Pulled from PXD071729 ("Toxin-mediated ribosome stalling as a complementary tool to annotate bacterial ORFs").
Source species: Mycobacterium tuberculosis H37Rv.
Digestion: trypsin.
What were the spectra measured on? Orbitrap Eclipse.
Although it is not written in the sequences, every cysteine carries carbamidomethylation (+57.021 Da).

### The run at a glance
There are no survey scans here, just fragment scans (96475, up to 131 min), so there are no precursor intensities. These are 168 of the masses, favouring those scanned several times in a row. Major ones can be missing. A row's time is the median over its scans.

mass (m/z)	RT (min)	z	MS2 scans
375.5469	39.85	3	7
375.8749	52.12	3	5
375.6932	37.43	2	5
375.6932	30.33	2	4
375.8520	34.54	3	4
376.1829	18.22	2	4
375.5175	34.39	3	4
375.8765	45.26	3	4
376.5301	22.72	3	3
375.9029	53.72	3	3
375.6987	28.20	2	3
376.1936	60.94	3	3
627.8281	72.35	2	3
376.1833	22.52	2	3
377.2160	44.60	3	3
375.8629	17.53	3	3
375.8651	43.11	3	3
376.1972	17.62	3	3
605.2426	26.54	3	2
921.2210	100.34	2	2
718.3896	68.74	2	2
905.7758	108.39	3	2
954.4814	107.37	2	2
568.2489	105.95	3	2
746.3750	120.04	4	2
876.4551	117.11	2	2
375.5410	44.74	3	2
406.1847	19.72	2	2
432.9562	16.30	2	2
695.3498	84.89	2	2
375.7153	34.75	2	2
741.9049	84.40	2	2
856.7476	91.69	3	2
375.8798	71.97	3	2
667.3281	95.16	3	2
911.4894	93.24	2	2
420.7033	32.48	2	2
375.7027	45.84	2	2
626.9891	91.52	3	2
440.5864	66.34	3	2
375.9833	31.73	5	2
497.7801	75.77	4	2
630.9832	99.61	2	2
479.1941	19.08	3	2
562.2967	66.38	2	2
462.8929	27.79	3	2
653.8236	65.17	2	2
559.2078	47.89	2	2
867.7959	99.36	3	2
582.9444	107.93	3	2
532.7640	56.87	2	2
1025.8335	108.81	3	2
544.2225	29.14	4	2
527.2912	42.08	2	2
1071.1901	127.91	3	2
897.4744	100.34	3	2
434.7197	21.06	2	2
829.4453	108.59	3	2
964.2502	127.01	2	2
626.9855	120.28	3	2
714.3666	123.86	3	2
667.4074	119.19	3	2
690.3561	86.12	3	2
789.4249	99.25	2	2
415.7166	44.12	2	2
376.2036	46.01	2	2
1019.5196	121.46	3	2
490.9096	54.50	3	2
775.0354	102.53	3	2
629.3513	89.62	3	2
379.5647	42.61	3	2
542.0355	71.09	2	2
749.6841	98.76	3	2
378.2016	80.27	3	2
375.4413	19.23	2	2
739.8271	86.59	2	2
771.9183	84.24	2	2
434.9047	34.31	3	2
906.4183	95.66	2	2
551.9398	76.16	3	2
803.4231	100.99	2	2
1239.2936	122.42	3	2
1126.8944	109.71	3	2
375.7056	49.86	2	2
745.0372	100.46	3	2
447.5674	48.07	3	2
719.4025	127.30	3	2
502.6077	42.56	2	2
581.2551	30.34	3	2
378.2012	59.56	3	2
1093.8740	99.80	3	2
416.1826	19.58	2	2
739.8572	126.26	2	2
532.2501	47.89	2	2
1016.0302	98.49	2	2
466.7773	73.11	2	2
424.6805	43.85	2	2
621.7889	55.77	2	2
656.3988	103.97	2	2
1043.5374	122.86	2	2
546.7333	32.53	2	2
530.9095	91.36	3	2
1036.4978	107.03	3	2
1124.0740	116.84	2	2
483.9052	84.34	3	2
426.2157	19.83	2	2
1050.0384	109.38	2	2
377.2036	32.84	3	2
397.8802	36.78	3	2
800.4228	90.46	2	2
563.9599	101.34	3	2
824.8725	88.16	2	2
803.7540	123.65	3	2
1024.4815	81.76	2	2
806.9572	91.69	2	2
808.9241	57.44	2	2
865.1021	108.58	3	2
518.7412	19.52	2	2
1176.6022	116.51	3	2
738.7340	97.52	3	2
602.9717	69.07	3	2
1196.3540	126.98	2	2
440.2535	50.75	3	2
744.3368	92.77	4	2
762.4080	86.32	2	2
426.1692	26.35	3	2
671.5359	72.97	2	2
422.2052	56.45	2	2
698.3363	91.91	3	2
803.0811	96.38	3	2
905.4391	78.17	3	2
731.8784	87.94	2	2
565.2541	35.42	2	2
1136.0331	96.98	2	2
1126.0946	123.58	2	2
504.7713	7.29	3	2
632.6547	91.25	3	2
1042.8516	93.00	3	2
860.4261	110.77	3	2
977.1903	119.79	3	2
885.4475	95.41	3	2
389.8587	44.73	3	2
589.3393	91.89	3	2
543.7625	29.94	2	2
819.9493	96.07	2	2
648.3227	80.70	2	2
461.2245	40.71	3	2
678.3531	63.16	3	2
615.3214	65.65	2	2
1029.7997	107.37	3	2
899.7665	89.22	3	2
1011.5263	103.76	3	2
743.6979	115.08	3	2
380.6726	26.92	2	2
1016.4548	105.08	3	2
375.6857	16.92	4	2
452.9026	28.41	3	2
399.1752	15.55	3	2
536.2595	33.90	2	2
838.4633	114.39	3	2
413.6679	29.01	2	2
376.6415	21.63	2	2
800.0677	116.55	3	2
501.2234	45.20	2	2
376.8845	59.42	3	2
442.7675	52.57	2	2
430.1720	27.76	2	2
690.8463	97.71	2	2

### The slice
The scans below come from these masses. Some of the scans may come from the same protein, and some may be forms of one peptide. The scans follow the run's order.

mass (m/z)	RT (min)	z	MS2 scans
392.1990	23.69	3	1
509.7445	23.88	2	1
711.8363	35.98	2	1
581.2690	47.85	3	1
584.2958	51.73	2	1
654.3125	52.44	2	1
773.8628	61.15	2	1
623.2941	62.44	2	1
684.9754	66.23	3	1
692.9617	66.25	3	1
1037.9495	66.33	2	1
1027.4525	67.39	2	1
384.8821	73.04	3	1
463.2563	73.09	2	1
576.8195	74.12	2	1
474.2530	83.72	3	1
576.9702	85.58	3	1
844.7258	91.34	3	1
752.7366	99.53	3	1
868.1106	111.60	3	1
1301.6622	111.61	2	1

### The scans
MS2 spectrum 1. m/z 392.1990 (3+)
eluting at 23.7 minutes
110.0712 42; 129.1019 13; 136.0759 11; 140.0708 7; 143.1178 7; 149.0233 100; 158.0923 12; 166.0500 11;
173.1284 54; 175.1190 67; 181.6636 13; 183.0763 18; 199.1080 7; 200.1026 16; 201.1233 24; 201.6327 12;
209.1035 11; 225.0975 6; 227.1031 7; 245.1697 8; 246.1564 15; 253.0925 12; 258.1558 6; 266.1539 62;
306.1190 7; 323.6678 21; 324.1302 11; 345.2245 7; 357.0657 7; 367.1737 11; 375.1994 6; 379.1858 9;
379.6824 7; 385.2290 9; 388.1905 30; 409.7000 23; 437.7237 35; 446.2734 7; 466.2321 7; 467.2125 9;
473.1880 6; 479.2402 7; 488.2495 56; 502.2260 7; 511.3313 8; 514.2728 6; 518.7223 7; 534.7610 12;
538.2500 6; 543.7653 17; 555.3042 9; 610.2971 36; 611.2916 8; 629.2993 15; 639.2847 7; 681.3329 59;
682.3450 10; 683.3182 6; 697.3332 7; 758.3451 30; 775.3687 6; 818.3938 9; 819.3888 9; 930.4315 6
Annotated peaks:
* 175.1190 = y1
* 266.1539 = y4++
* 488.2495 = y8++
* 437.7237 = y7++
* 758.3451 = y6-NH3
* 388.1905 = y6++
* 323.6678 = y5++
* 183.0763 = b2-NH3
* 543.7653 = y9-NH3++
* 200.1026 = b2
* 629.2993 = y5-NH3
* 201.6327 = y3++
* 158.0923 = y1-NH3
* 379.1858 = y6-H2O++
* 385.2290 = y3-NH3
* 479.2402 = y8-H2O++
* 514.2728 = y4-NH3
* 775.3687 = y6
* 473.1880 = internal VEDE
Peptide: AQTVEDEARR
ID confidence: 99%
Could also be: nothing close
Protein: ESAT-6-like protein EsxJ (esxJ, P9WNJ9) (or a close relative)

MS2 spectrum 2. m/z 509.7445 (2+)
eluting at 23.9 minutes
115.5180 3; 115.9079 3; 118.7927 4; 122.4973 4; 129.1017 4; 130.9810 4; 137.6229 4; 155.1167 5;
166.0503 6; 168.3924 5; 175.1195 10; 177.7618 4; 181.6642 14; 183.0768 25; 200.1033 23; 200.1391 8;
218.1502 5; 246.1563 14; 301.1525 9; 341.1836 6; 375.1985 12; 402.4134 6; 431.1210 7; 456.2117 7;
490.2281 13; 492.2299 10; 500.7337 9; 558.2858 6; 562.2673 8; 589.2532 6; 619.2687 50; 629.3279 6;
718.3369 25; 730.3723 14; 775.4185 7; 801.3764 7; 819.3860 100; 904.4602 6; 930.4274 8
Compared with scan 1, this peptide measures about 156.10 Da lighter. The peaks in common include scan 1's b2 and y1. Shifted by that mass: scan 1's y6 to 619.2687 (y5 here).
Annotated peaks:
* 819.3860 = y7
* 619.2687 = y5
* 183.0768 = b2-NH3
* 718.3369 = y6
* 200.1033 = b2
* 246.1563 = y2
* 490.2281 = y4
* 375.1985 = y3
* 175.1195 = y1
* 301.1525 = b3
* 801.3764 = y7-H2O
Peptide: AQTVEDEAR
ID confidence: 99%
Could also be: nothing close
Protein: ESAT-6-like protein EsxJ (esxJ, P9WNJ9) (or a close relative)

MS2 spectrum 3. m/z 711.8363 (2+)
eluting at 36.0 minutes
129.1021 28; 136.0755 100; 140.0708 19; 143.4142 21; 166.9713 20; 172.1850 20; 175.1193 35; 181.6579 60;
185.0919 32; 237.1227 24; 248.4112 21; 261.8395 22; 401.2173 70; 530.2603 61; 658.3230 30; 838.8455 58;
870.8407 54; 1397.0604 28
Annotated peaks: nothing assigned
Peptide: unknown

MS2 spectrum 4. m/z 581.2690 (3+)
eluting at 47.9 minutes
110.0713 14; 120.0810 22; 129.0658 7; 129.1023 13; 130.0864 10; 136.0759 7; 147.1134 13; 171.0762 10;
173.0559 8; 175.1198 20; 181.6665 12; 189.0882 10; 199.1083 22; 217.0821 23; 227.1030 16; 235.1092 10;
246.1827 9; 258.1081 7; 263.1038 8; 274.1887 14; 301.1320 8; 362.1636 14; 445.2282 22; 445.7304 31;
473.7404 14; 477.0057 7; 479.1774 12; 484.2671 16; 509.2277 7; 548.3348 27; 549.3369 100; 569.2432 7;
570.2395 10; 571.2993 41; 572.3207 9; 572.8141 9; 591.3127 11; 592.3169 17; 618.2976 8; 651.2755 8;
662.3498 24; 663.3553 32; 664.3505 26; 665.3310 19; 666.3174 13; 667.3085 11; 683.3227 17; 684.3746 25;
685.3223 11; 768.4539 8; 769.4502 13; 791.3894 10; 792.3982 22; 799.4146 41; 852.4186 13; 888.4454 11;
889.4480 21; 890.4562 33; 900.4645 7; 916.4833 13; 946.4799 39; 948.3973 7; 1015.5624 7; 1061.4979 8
Annotated peaks: nothing assigned
Peptide: none found

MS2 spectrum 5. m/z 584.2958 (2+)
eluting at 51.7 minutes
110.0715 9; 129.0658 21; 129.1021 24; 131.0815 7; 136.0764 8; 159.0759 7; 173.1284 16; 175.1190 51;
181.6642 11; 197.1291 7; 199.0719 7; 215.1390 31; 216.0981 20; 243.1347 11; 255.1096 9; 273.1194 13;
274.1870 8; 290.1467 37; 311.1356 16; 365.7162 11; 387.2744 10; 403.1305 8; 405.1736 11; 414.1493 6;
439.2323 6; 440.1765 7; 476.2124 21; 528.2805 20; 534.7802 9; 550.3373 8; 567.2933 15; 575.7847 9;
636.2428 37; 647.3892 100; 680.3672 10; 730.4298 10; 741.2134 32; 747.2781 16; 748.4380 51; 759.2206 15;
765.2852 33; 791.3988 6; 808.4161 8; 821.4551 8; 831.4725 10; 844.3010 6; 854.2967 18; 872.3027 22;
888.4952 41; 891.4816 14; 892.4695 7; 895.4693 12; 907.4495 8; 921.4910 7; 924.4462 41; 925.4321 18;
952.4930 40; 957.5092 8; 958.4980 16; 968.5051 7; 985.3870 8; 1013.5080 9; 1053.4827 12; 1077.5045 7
Annotated peaks:
* 647.3892 = y5
* 748.4380 = y6
* 175.1190 = y1
* 888.4952 = y8-CH4SO
* 952.4930 = y8
* 216.0981 = b2
* 273.1194 = b3
* 895.4693 = y7
* 365.7162 = y6-H2O++
* 831.4725 = y7-CH4SO
* 387.2744 = y3
* 730.4298 = y6-H2O
* 255.1096 = b3-H2O
* 575.7847 = precursor-NH3++
* 403.1305 = b4-NH3
* 136.0764 = immonium Y
* 274.1870 = y2
* 550.3373 = y4
* 199.0719 = b2-NH3
* 439.2323 = y7-H2O++
Peptide: TNGM[Oxidation]TPYLVR
ID confidence: 99%
Could also be: nothing close
Protein: NLP/P60 family protein (MT1617, Q7D8A9)
Likely also present: ECCHGDLLECADDR/3 at m/z 583.89, with y2 290.1467, y3 405.1736, y4 476.2124, y5 636.2428, b6 759.2206, y6 765.2852, b7 872.3027, b8 985.3870

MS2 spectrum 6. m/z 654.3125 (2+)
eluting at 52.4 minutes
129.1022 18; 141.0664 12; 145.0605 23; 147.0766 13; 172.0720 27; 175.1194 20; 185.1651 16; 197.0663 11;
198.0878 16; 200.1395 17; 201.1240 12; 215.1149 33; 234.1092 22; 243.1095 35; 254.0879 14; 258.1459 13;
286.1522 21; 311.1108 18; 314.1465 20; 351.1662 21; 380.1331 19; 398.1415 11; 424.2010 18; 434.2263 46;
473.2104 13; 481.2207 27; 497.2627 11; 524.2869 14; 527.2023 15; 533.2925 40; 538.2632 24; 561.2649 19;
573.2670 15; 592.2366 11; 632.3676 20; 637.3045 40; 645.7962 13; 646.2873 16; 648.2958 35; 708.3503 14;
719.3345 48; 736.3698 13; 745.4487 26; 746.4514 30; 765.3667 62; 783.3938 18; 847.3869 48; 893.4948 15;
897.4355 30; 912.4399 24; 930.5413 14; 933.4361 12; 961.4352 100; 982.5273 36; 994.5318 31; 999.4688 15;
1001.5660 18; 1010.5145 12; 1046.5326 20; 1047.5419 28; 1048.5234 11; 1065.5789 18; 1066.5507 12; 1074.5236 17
Annotated peaks:
* 961.4352 = b8
* 719.3345 = b6
* 847.3869 = b7
* 648.2958 = b5
* 897.4355 = b8-CH4SO
* 481.2207 = b8++
* 234.1092 = y3
* 351.1662 = b6-H2O++
* 314.1465 = internal AQN
* 561.2649 = b4
* 424.2010 = b7++
* 783.3938 = b7-CH4SO
* 1074.5236 = b9
* 258.1459 = internal ISG
* 645.7962 = precursor-NH3++
* 147.0766 = y2
* 933.4361 = a8
* 497.2627 = b4-CH4SO
Peptide: RM[Oxidation]WASAQNISGA
ID confidence: 85%
Could also be: RMW[Oxidation]ASAQNISGA (prob. 15%)
Protein: ESAT-6-like protein EsxJ (esxJ, P9WNJ9) (or a close relative)

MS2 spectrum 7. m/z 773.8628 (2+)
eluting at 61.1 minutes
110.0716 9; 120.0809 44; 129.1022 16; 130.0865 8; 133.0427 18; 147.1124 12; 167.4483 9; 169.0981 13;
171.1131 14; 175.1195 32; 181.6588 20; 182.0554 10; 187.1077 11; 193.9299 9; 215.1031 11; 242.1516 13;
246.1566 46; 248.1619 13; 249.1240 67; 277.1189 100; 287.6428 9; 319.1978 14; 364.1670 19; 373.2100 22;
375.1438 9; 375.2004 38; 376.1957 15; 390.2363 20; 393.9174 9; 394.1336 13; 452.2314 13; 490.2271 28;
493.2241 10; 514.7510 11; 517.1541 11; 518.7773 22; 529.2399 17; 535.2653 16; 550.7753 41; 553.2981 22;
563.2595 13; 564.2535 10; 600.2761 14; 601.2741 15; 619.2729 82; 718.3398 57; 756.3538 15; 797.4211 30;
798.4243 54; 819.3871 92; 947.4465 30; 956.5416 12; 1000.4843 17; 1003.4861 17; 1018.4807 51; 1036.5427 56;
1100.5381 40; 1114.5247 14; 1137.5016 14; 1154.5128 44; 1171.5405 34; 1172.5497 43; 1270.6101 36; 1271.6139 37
Compared with scan 2, the neutral mass is about 528.24 Da heavier. The peaks in common include that scan's y1, y2, y3, y4, y5, y6 and y7.
Annotated peaks:
* 277.1189 = b2
* 819.3871 = y7
* 619.2729 = y5
* 249.1240 = a2
* 718.3398 = y6
* 1018.4807 = y9
* 246.1566 = y2
* 120.0809 = immonium F
* 1154.5128 = b10-H2O
* 1172.5497 = y10 iso1
* 375.2004 = y3
* 1271.6139 = y11 iso1
* 1270.6101 = y11
* 1171.5405 = y10
* 175.1195 = y1
* 947.4465 = y8
* 490.2271 = y4
* 529.2399 = b4
* 600.2761 = b5
* 110.0716 = immonium H
Peptide: FEVH[Oxidation]AQTVEDEAR
ID confidence: 90%
Could also be: nothing close
Protein: ESAT-6-like protein EsxJ (esxJ, P9WNJ9) (or a close relative)

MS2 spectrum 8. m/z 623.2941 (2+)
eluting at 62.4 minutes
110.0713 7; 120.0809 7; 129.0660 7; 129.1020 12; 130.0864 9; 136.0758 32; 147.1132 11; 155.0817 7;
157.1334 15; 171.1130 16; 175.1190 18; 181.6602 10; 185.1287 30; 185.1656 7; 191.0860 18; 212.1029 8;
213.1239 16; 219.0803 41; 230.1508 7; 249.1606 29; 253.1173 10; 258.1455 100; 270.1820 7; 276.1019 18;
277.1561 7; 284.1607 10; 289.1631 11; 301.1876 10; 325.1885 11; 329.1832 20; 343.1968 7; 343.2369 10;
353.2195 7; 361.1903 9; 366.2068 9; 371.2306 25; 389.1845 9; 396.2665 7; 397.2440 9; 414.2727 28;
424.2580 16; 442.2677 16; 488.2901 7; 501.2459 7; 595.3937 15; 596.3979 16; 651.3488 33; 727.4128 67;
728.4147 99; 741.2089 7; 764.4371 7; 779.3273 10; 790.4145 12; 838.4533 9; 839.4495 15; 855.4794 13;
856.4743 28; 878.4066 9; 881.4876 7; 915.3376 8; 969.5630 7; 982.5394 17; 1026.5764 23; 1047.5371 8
Annotated peaks: nothing assigned
Peptide: unassigned

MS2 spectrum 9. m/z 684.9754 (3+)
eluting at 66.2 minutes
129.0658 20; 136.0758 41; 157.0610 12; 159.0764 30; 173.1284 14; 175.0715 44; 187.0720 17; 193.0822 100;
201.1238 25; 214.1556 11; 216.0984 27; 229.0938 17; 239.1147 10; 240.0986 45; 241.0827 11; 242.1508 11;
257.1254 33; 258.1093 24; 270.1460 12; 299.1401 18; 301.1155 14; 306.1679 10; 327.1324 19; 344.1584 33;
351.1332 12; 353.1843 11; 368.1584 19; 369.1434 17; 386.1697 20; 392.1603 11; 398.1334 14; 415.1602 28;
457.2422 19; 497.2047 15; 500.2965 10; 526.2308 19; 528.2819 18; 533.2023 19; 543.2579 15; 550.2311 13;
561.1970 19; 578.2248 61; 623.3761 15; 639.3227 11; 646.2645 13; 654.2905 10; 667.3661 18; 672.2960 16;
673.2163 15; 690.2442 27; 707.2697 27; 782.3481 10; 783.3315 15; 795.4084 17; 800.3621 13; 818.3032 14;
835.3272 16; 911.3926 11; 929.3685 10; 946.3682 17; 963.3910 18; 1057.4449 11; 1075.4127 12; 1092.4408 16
Annotated peaks:
* 193.0822 = y2
* 578.2248 = b5
* 240.0986 = internal EQ-H2O
* 175.0715 = y2-H2O
* 136.0758 = immonium Y
* 344.1584 = internal SQQ
* 257.1254 = internal QQ
* 159.0764 = a2
* 415.1602 = b4
* 690.2442 = b6-NH3
* 707.2697 = b6
* 216.0984 = internal SQ
* 201.1238 = internal LS
* 258.1093 = internal EQ
* 386.1697 = internal EQQ
* 561.1970 = b5-NH3
* 368.1584 = internal EQQ-H2O
* 457.2422 = internal SQQI
* 963.3910 = b8
* 946.3682 = b8-NH3
* 229.0938 = internal NN
* 187.0720 = b2
* 835.3272 = b7
* 1092.4408 = b9
* 818.3032 = b7-NH3
* 301.1155 = b3
* 398.1334 = b4-NH3
* 173.1284 = internal LS-CO
* 550.2311 = a5
* 1075.4127 = b9-NH3
* 242.1508 = internal QI
* 392.1603 = internal NNY
* 214.1556 = internal QI-CO
* 306.1679 = y3
Peptide: DANNYEQQEQASQQILSS
ID confidence: 99%
Could also be: nothing close
Protein: ESAT-6-like protein EsxJ (esxJ, P9WNJ9) (or a close relative)

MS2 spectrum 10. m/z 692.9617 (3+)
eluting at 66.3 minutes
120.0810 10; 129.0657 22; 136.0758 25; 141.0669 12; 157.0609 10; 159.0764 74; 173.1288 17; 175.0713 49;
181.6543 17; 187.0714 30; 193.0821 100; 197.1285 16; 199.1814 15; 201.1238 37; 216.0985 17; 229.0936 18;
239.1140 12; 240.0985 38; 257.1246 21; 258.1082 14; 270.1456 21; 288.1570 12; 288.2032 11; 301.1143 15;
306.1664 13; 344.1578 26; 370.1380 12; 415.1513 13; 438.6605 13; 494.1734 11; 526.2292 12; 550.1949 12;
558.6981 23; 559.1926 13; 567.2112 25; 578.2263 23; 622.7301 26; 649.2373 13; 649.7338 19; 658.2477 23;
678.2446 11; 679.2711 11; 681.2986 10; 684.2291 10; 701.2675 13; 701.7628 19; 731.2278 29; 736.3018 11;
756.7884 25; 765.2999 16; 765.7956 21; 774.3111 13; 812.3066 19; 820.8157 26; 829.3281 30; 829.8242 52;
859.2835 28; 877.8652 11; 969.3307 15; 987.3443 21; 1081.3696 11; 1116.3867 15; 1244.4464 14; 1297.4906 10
Compared with scan 9, the neutral mass is about 23.96 Da heavier. Recurring here: that scan's b2, b3, b4, b5, y2 and y3. Moved by the same mass: scan 9's b6 to 731.2278, b7 to 859.2835, b8 to 987.3443, b9 to 1116.3867.
Annotated peaks:
* 193.0821 = y2
* 159.0764 = a2
* 175.0713 = y2-H2O
* 187.0714 = b2
* 731.2278 = b6
* 859.2835 = b7
* 344.1578 = internal SQQ
* 136.0758 = immonium Y
* 578.2263 = b5
* 987.3443 = b8
* 1116.3867 = b9
* 969.3307 = b8-H2O
* 301.1143 = b3
* 1244.4464 = b10
* 306.1664 = y3
* 415.1513 = b4
* 288.1570 = y3-H2O
* 1297.4906 = b11-H2O
Peptide: DANNYEQQEQASQQILSS, carrying an aluminium ion in place of three protons (+23.958 Da) at an undetermined site
ID confidence: 90%
Could also be: nothing close
Protein: ESAT-6-like protein EsxJ (esxJ, P9WNJ9) (or a close relative)

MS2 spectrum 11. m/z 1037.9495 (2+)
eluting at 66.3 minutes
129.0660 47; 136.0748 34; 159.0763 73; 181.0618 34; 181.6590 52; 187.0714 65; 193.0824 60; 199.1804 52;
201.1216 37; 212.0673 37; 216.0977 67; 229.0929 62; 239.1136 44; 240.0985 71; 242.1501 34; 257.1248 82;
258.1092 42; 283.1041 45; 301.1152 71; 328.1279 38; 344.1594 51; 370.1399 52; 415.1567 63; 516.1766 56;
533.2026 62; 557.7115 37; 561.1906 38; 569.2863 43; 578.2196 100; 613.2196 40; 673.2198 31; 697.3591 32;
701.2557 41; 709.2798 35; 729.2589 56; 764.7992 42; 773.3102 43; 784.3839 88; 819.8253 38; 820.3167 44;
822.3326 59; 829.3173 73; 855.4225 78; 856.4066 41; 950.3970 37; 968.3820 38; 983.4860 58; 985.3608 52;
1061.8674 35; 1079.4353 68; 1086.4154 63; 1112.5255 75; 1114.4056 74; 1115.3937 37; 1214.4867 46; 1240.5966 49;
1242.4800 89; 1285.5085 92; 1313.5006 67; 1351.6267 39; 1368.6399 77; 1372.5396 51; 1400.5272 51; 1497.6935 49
Compared with scan 9, this peptide measures about 21.98 Da heavier. The peaks in common include that scan's b2, b3, b4, b5 and y2. Moved by the same mass: that scan's b9 to 1114.4056.
Annotated peaks:
* 578.2196 = b5
* 1285.5085 = a11
* 1242.4800 = b10
* 1368.6399 = y12
* 1112.5255 = y10
* 1114.4056 = b9
* 159.0763 = a2
* 301.1152 = b3
* 1313.5006 = b11
* 187.0714 = b2
* 1086.4154 = a9
* 415.1567 = b4
* 193.0824 = y2
* 1400.5272 = b12
* 344.1594 = internal SQQ
* 1372.5396 = a12
* 1240.5966 = y11
* 1497.6935 = y13
* 283.1041 = b3-H2O
* 1351.6267 = y12-NH3
* 561.1906 = b5-NH3
* 136.0748 = immonium Y
Peptide: DANNYEQQEQASQQILSS with a sodium ion in place of a proton (+21.982 Da); the site is not settled
ID confidence: 90%
Could also be: nothing close
Protein: ESAT-6-like protein EsxJ (esxJ, P9WNJ9) (or a close relative)

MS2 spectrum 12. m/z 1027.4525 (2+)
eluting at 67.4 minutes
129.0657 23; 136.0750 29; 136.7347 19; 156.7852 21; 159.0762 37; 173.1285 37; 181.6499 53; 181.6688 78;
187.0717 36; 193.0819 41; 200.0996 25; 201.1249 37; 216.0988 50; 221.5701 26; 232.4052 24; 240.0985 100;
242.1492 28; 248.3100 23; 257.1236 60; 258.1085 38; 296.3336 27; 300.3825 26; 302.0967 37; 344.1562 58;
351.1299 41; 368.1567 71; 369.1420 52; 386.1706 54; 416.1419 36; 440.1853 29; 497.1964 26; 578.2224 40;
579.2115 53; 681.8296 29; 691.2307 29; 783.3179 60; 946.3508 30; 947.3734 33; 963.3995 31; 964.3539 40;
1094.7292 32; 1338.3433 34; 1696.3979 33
Relative to scan 9, the neutral mass is about 0.99 Da heavier. The peaks in common include that scan's b2 and y2. Moved by the same mass: that scan's b3 to 302.0967, b4 to 416.1419, b5 to 579.2115.
Annotated peaks:
* 368.1567 = internal EQQ-H2O
* 344.1562 = internal SQQ
* 386.1706 = internal EQQ
* 579.2115 = b5
* 193.0819 = y2
* 964.3539 = b8
* 302.0967 = b3
* 159.0762 = a2
* 187.0717 = b2
* 416.1419 = b4
* 946.3508 = b8-H2O
* 136.0750 = immonium Y
* 691.2307 = b6-NH3
Peptide: DAN[Deamidated]NYEQQEQASQQILSS
ID confidence: 70%
Could also be: DANN[Deamidated]YEQQEQASQQILSS (prob. 10%)
Protein: ESAT-6-like protein EsxJ (esxJ, P9WNJ9) (or a close relative), if the peptide is right

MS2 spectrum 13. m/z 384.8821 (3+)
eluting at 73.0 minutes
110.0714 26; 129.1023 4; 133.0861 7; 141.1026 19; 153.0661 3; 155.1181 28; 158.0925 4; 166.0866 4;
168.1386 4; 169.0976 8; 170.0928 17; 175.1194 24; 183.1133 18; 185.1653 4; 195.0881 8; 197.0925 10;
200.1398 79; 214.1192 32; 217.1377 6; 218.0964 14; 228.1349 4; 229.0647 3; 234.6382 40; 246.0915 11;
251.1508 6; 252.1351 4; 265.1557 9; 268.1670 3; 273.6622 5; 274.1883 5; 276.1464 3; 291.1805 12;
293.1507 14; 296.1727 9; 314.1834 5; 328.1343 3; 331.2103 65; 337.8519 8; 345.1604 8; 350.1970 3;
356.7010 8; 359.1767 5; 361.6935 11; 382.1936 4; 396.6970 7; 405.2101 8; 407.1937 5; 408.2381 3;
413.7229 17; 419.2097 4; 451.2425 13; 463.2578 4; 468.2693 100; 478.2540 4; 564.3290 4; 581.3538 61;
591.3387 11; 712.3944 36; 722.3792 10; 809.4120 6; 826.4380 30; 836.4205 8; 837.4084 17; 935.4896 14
Annotated peaks:
* 468.2693 = y4
* 200.1398 = a2
* 331.2103 = y3
* 581.3538 = y5
* 234.6382 = y4++
* 712.3944 = y6
* 214.1192 = internal VN
* 826.4380 = y7
* 110.0714 = immonium H
* 175.1194 = y1
* 413.7229 = y7++
* 218.0964 = internal NM-CO
* 451.2425 = y4-NH3
* 291.1805 = y5++
* 246.0915 = internal NM
* 345.1604 = internal VNM
* 195.0881 = internal HG
* 356.7010 = y6++
* 405.2101 = y7-NH3++
* 251.1508 = internal LH
* 809.4120 = y7-NH3
* 314.1834 = y3-NH3
* 359.1767 = internal NML
* 274.1883 = y2
* 158.0925 = y1-NH3
* 228.1349 = b2
* 463.2578 = y8++
* 564.3290 = y5-NH3
* 382.1936 = internal MLH
Peptide: NIVNMLHGVR
ID confidence: 99%
Could also be: nothing close
Protein: ESAT-6-like protein EsxJ (esxJ, P9WNJ9) (or a close relative)

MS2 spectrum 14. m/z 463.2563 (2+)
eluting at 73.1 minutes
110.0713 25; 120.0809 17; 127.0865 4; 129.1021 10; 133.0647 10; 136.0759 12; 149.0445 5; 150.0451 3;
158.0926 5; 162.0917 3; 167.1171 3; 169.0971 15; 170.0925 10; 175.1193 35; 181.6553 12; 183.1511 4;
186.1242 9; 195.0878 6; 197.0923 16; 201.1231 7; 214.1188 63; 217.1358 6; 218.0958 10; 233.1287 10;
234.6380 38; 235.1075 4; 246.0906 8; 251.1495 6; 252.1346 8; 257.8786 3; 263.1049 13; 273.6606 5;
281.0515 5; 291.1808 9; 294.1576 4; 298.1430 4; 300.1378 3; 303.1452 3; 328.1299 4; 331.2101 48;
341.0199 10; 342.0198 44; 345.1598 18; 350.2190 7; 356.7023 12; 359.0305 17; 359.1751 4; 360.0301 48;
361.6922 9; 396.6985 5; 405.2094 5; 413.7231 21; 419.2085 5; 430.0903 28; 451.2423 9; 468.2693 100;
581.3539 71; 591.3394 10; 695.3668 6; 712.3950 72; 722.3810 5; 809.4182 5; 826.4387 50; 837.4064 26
Against scan 13, the neutral mass is about 227.13 Da lighter. The peaks in common include scan 13's y4, y4++, y5, y5++, y6, y6++, y7 and y7++.
Annotated peaks:
* 468.2693 = y4
* 712.3950 = y6
* 581.3539 = y5
* 214.1188 = b2
* 826.4387 = y7
* 331.2101 = y3
* 234.6380 = y4++
* 175.1193 = y1
* 110.0713 = immonium H
* 413.7231 = y7++
* 345.1598 = b3
* 197.0923 = b2-NH3
* 356.7023 = y6++
* 218.0958 = internal NM-CO
* 451.2423 = y4-NH3
* 186.1242 = a2
* 291.1808 = y5++
* 246.0906 = internal NM
* 251.1495 = internal LH
* 195.0878 = internal HG
* 695.3668 = y6-NH3
* 809.4182 = y7-NH3
* 158.0926 = y1-NH3
* 405.2094 = y7-NH3++
* 359.1751 = internal NML
* 328.1299 = b3-NH3
* 294.1576 = internal HGV
Peptide: VNMLHGVR
ID confidence: 99%
Could also be: nothing close
Protein: ESAT-6-like protein EsxJ (esxJ, P9WNJ9) (or a close relative)

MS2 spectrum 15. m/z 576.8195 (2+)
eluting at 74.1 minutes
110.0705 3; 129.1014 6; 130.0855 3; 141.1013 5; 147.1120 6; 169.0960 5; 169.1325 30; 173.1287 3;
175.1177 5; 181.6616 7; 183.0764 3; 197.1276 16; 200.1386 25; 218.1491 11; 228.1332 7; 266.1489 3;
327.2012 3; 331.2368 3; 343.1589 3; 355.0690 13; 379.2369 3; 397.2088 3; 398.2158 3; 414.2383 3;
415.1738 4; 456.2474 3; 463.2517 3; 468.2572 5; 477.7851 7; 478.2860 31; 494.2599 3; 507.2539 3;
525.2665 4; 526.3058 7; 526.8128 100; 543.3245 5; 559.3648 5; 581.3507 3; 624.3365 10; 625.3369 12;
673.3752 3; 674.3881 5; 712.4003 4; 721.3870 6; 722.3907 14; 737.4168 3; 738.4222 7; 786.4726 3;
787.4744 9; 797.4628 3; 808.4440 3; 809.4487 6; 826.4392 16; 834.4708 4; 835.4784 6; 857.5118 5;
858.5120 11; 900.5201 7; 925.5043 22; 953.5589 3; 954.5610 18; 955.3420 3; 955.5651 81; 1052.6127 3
Same neutral mass as scan 13, in a different charge state. The peaks in common include that scan's b2, y1, y5, y6, y7 and y8++.
Annotated peaks:
* 200.1386 = a2
* 925.5043 = y8
* 826.4392 = y7
* 228.1332 = b2
* 175.1177 = y1
* 712.4003 = y6
* 327.2012 = b3
* 463.2517 = y8++
* 110.0705 = immonium H
* 581.3507 = y5
Peptide: NIVNMLHGVR
ID confidence: 90%
Could also be: nothing close
Protein: ESAT-6-like protein EsxJ (esxJ, P9WNJ9) (or a close relative)
Likely also present: VPPALDQVIAK/2 at m/z 575.85, with y1 147.1120, b2 197.1276, y2 218.1491, b7 721.3870, y7 786.4726, y8 857.5118, y9 954.5610

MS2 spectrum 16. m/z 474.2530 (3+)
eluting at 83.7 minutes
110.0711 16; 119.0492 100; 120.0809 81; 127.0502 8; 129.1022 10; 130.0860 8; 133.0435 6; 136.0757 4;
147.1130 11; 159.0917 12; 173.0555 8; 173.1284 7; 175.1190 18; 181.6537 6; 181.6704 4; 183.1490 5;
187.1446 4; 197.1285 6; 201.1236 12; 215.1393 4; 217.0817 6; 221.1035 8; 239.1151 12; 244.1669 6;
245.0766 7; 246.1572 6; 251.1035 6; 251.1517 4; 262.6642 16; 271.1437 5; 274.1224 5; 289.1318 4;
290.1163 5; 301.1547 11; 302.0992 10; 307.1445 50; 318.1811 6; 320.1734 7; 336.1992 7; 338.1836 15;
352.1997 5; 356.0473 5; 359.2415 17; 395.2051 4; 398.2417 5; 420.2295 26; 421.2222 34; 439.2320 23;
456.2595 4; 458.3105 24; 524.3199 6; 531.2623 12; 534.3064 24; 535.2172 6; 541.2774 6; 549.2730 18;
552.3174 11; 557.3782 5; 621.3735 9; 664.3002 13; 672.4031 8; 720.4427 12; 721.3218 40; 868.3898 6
Annotated peaks:
* 458.3105 = y4
* 175.1190 = y1
* 359.2415 = y3
* 672.4031 = y6
* 251.1035 = a2
* 246.1572 = y2
* 535.2172 = b4
* 557.3782 = y5
* 136.0757 = immonium Y
Peptide: DYQQITDVVIAR
ID confidence: 90%
Could also be: nothing close
Protein: NLP/P60 family protein (MT1617, Q7D8A9)
Likely also present: SLHTLFGDELCK/3 at m/z 473.90, with y1 147.1130, b2 201.1236, y2 307.1445, b3 338.1836, y3 420.2295, b4 439.2320, y4 549.2730, b5 552.3174, y5 664.3002, y6 721.3218, y7 868.3898

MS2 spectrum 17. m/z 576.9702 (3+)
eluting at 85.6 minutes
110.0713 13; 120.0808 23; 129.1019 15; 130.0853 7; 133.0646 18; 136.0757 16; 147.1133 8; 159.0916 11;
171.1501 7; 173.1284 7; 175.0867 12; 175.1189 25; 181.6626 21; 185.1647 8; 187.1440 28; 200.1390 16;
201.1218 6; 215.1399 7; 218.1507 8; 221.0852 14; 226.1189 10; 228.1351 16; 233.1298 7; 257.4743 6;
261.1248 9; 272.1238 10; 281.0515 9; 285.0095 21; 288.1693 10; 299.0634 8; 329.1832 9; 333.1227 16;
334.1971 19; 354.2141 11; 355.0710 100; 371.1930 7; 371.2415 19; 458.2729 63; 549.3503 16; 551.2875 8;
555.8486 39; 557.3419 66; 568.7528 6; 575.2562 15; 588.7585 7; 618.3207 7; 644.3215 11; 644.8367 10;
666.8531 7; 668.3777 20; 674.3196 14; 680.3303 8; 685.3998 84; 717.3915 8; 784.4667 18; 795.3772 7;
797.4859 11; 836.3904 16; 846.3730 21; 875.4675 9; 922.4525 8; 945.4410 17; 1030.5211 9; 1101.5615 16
Annotated peaks:
* 685.3998 = y6
* 557.3419 = y5
* 458.2729 = y4
* 175.1189 = y1
* 846.3730 = b8
* 668.3777 = y6-NH3
* 371.2415 = y3
* 334.1971 = y6-H2O++
* 784.4667 = y7
* 945.4410 = b9
* 333.1227 = b3
* 575.2562 = b5
* 674.3196 = b6
* 354.2141 = y3-NH3
* 272.1238 = internal VGD
* 371.1930 = internal VGDV
Peptide: GQM[Oxidation]LEVGDVVQVSPVR
ID confidence: 99%
Could also be: nothing close
Protein: NLP/P60 family protein (MT1617, Q7D8A9)

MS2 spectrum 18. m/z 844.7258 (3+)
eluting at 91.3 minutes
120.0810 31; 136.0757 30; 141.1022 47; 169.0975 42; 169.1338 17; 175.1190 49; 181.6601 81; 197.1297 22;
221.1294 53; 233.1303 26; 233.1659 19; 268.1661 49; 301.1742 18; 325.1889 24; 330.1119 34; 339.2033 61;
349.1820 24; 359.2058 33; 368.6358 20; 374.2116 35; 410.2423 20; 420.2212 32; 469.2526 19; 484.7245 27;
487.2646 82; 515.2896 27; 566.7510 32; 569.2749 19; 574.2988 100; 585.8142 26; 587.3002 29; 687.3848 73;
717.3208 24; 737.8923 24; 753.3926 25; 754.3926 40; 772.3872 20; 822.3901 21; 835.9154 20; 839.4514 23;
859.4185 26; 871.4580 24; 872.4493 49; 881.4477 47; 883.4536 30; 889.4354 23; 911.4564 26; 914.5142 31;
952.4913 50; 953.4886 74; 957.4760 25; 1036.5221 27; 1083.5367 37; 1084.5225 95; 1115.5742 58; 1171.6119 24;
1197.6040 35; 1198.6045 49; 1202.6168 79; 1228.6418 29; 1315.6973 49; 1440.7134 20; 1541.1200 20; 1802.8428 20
Annotated peaks: nothing assigned
Peptide: unassigned
Seems to contain ions of: TFGGQLMAQSFVASSR/2 at m/z 843.92, with y1 175.1190, y3 349.1820, y4 420.2212, y7 753.3926, y8 881.4477, y9 952.4913

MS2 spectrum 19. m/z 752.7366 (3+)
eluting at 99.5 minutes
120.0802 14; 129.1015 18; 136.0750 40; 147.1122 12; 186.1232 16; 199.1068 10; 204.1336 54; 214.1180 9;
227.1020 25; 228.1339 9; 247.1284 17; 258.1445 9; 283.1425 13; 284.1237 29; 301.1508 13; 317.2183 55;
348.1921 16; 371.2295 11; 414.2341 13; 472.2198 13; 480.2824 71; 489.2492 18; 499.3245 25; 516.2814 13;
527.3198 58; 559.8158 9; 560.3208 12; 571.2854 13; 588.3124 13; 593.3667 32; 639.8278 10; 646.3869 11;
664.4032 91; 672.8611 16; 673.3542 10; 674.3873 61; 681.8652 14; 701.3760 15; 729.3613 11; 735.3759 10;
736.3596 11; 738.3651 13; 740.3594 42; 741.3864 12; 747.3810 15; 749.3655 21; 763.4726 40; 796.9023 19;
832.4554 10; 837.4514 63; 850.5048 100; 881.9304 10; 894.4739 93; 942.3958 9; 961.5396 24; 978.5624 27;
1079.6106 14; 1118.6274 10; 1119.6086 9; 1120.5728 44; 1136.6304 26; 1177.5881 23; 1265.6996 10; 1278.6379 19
Annotated peaks:
* 850.5048 = y8
* 894.4739 = b8
* 664.4032 = y6
* 480.2824 = y4
* 837.4514 = b7
* 674.3873 = b6
* 527.3198 = b5
* 317.2183 = y3
* 204.1336 = y2
* 1120.5728 = b10
* 763.4726 = y7
* 136.0750 = immonium Y
* 593.3667 = y5
* 284.1237 = b3-NH3
* 978.5624 = y9
* 1136.6304 = y11
* 499.3245 = a5
* 227.1020 = internal PE
* 961.5396 = y9-NH3
* 1177.5881 = b11
* 1278.6379 = b12
* 796.9023 = b15++
* 129.1015 = y1-H2O
* 672.8611 = y13-H2O++
* 348.1921 = internal ALY
* 186.1232 = b2
* 701.3760 = y14-H2O++
* 1079.6106 = y10
* 681.8652 = y13++
* 120.0802 = immonium F
* 738.3651 = b14-H2O++
* 301.1508 = b3
* 414.2341 = b4
* 283.1425 = b3-H2O
* 560.3208 = y11-H2O++ iso1
* 147.1122 = y1
* 371.2295 = internal SVAL
* 639.8278 = b12++
* 673.3542 = y13-NH3++
* 199.1068 = b4-NH3++
* 1118.6274 = y11-H2O
* 1119.6086 = y11-NH3
* 559.8158 = y11-H2O++
* 258.1445 = internal SVA
Peptide: KGDLIFYGPEGTQSVALYLGK
ID confidence: 99%
Could also be: nothing close
Protein: NLP/P60 family protein (MT1617, Q7D8A9)

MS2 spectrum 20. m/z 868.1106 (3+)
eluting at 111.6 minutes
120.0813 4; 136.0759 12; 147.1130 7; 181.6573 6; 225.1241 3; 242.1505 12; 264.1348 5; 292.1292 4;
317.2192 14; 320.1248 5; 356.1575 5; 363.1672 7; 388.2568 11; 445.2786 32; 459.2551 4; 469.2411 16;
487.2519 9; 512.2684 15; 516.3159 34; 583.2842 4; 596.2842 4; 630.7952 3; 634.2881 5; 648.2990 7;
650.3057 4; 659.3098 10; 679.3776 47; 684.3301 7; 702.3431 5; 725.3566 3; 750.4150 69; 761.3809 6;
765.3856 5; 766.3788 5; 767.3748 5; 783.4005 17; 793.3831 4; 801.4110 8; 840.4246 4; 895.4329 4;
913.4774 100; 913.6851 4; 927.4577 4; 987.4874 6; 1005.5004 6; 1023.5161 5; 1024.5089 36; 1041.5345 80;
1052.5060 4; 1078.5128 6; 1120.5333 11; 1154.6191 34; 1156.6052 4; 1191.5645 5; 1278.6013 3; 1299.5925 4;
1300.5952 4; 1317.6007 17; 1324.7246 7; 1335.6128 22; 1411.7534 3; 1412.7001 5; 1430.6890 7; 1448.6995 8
Annotated peaks:
* 913.4774 = y9
* 1041.5345 = y10
* 750.4150 = y8
* 679.3776 = y7
* 1024.5089 = y10-NH3
* 1154.6191 = y11
* 516.3159 = y6
* 445.2786 = y5
* 1335.6128 = b15
* 783.4005 = b9-H2O
* 1317.6007 = b15-H2O
* 469.2411 = b6-H2O
* 317.2192 = y3
* 136.0759 = immonium Y
* 242.1505 = internal IQ
* 388.2568 = y4
* 1120.5333 = b12
* 487.2519 = b6
* 801.4110 = b9
* 1448.6995 = b16
* 1430.6890 = b16-H2O
* 147.1130 = y1
* 684.3301 = b8-H2O
* 363.1672 = internal QYA
* 1324.7246 = y13
* 987.4874 = b11-H2O
* 1005.5004 = b11
* 1191.5645 = b13
* 320.1248 = internal GFD
* 264.1348 = internal QY-CO
* 702.3431 = b8
* 356.1575 = b5-H2O
* 292.1292 = internal QY
* 840.4246 = b10-H2O
* 120.0813 = immonium F
* 583.2842 = b7-H2O
* 459.2551 = a6
* 1278.6013 = b14
* 1411.7534 = y14
Peptide: GTGTGINTVGFDASGLIQYAYAGAGLK
ID confidence: 99%
Could also be: nothing close
Protein: NLP/P60 family protein (MT1617, Q7D8A9)

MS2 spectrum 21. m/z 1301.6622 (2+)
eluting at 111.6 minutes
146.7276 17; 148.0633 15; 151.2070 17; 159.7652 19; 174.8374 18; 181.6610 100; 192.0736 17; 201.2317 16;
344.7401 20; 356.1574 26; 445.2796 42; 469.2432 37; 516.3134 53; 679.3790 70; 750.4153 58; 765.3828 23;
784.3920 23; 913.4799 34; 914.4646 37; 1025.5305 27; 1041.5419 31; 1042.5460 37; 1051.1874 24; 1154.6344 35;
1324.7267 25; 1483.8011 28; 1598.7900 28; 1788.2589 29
Same neutral mass as scan 20, at another charge and at about the same time. Recurring here: that scan's y5, y6, y7, y8, y9, y10, y11 and y13.
Annotated peaks:
* 679.3790 = y7
* 750.4153 = y8
* 516.3134 = y6
* 445.2796 = y5
* 1042.5460 = y10 iso1
* 469.2432 = b6-H2O
* 1154.6344 = y11
* 913.4799 = y9
* 1041.5419 = y10
* 356.1574 = b5-H2O
* 1324.7267 = y13
* 784.3920 = b9-NH3
Peptide: GTGTGINTVGFDASGLIQYAYAGAGLK
ID confidence: 90%
Could also be: nothing close
Protein: NLP/P60 family protein (MT1617, Q7D8A9)

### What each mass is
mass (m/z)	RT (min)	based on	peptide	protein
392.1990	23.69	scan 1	AQTVEDEARR	esxJ (or a close relative)
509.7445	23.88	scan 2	AQTVEDEAR	esxJ (or a close relative)
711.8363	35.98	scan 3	unlabelled	-
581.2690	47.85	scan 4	unlabelled	-
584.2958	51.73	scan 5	TNGM[Oxidation]TPYLVR	NLP/P60 family protein (Q7D8A9)
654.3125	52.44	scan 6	RM[Oxidation]WASAQNISGA (site uncertain)	esxJ (or a close relative)
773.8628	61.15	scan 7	FEVH[Oxidation]AQTVEDEAR	esxJ (or a close relative)
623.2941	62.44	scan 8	unlabelled	-
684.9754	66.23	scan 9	DANNYEQQEQASQQILSS	esxJ (or a close relative)
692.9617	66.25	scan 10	DANNYEQQEQASQQILSS plus an aluminium ion in place of three protons (+23.958 Da), site not determined	esxJ (or a close relative)
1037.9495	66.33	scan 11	DANNYEQQEQASQQILSS plus a sodium ion in place of a proton (+21.982 Da), site not determined	esxJ (or a close relative)
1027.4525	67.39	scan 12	DAN[Deamidated]NYEQQEQASQQILSS (uncertain)	esxJ (or a close relative), if the peptide is right
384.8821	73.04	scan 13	NIVNMLHGVR	esxJ (or a close relative)
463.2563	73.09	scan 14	VNMLHGVR	esxJ (or a close relative)
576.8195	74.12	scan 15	NIVNMLHGVR	esxJ (or a close relative)
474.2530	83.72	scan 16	DYQQITDVVIAR	NLP/P60 family protein (Q7D8A9)
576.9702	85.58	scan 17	GQM[Oxidation]LEVGDVVQVSPVR	NLP/P60 family protein (Q7D8A9)
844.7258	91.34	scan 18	unlabelled	-
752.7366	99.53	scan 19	KGDLIFYGPEGTQSVALYLGK	NLP/P60 family protein (Q7D8A9)
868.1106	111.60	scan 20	GTGTGINTVGFDASGLIQYAYAGAGLK	NLP/P60 family protein (Q7D8A9)
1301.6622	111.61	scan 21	GTGTGINTVGFDASGLIQYAYAGAGLK	NLP/P60 family protein (Q7D8A9)

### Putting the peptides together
- Scans 1, 2, 6, 7, 9, 10, 11, 13, 14 and 15: 7 peptides of ESAT-6-like protein EsxJ (esxJ, P9WNJ9). These scans cover residues 19-43, 66-75 and 81-98 of its 98 residues. Each could also come from a close relative. Scan 12 may belong here too.
- Scans 5, 16, 17, 19, 20 and 21: 5 peptides of NLP/P60 family protein (MT1617, Q7D8A9). These scans cover residues 57-68, 90-116 and 138-184 of its 249 residues.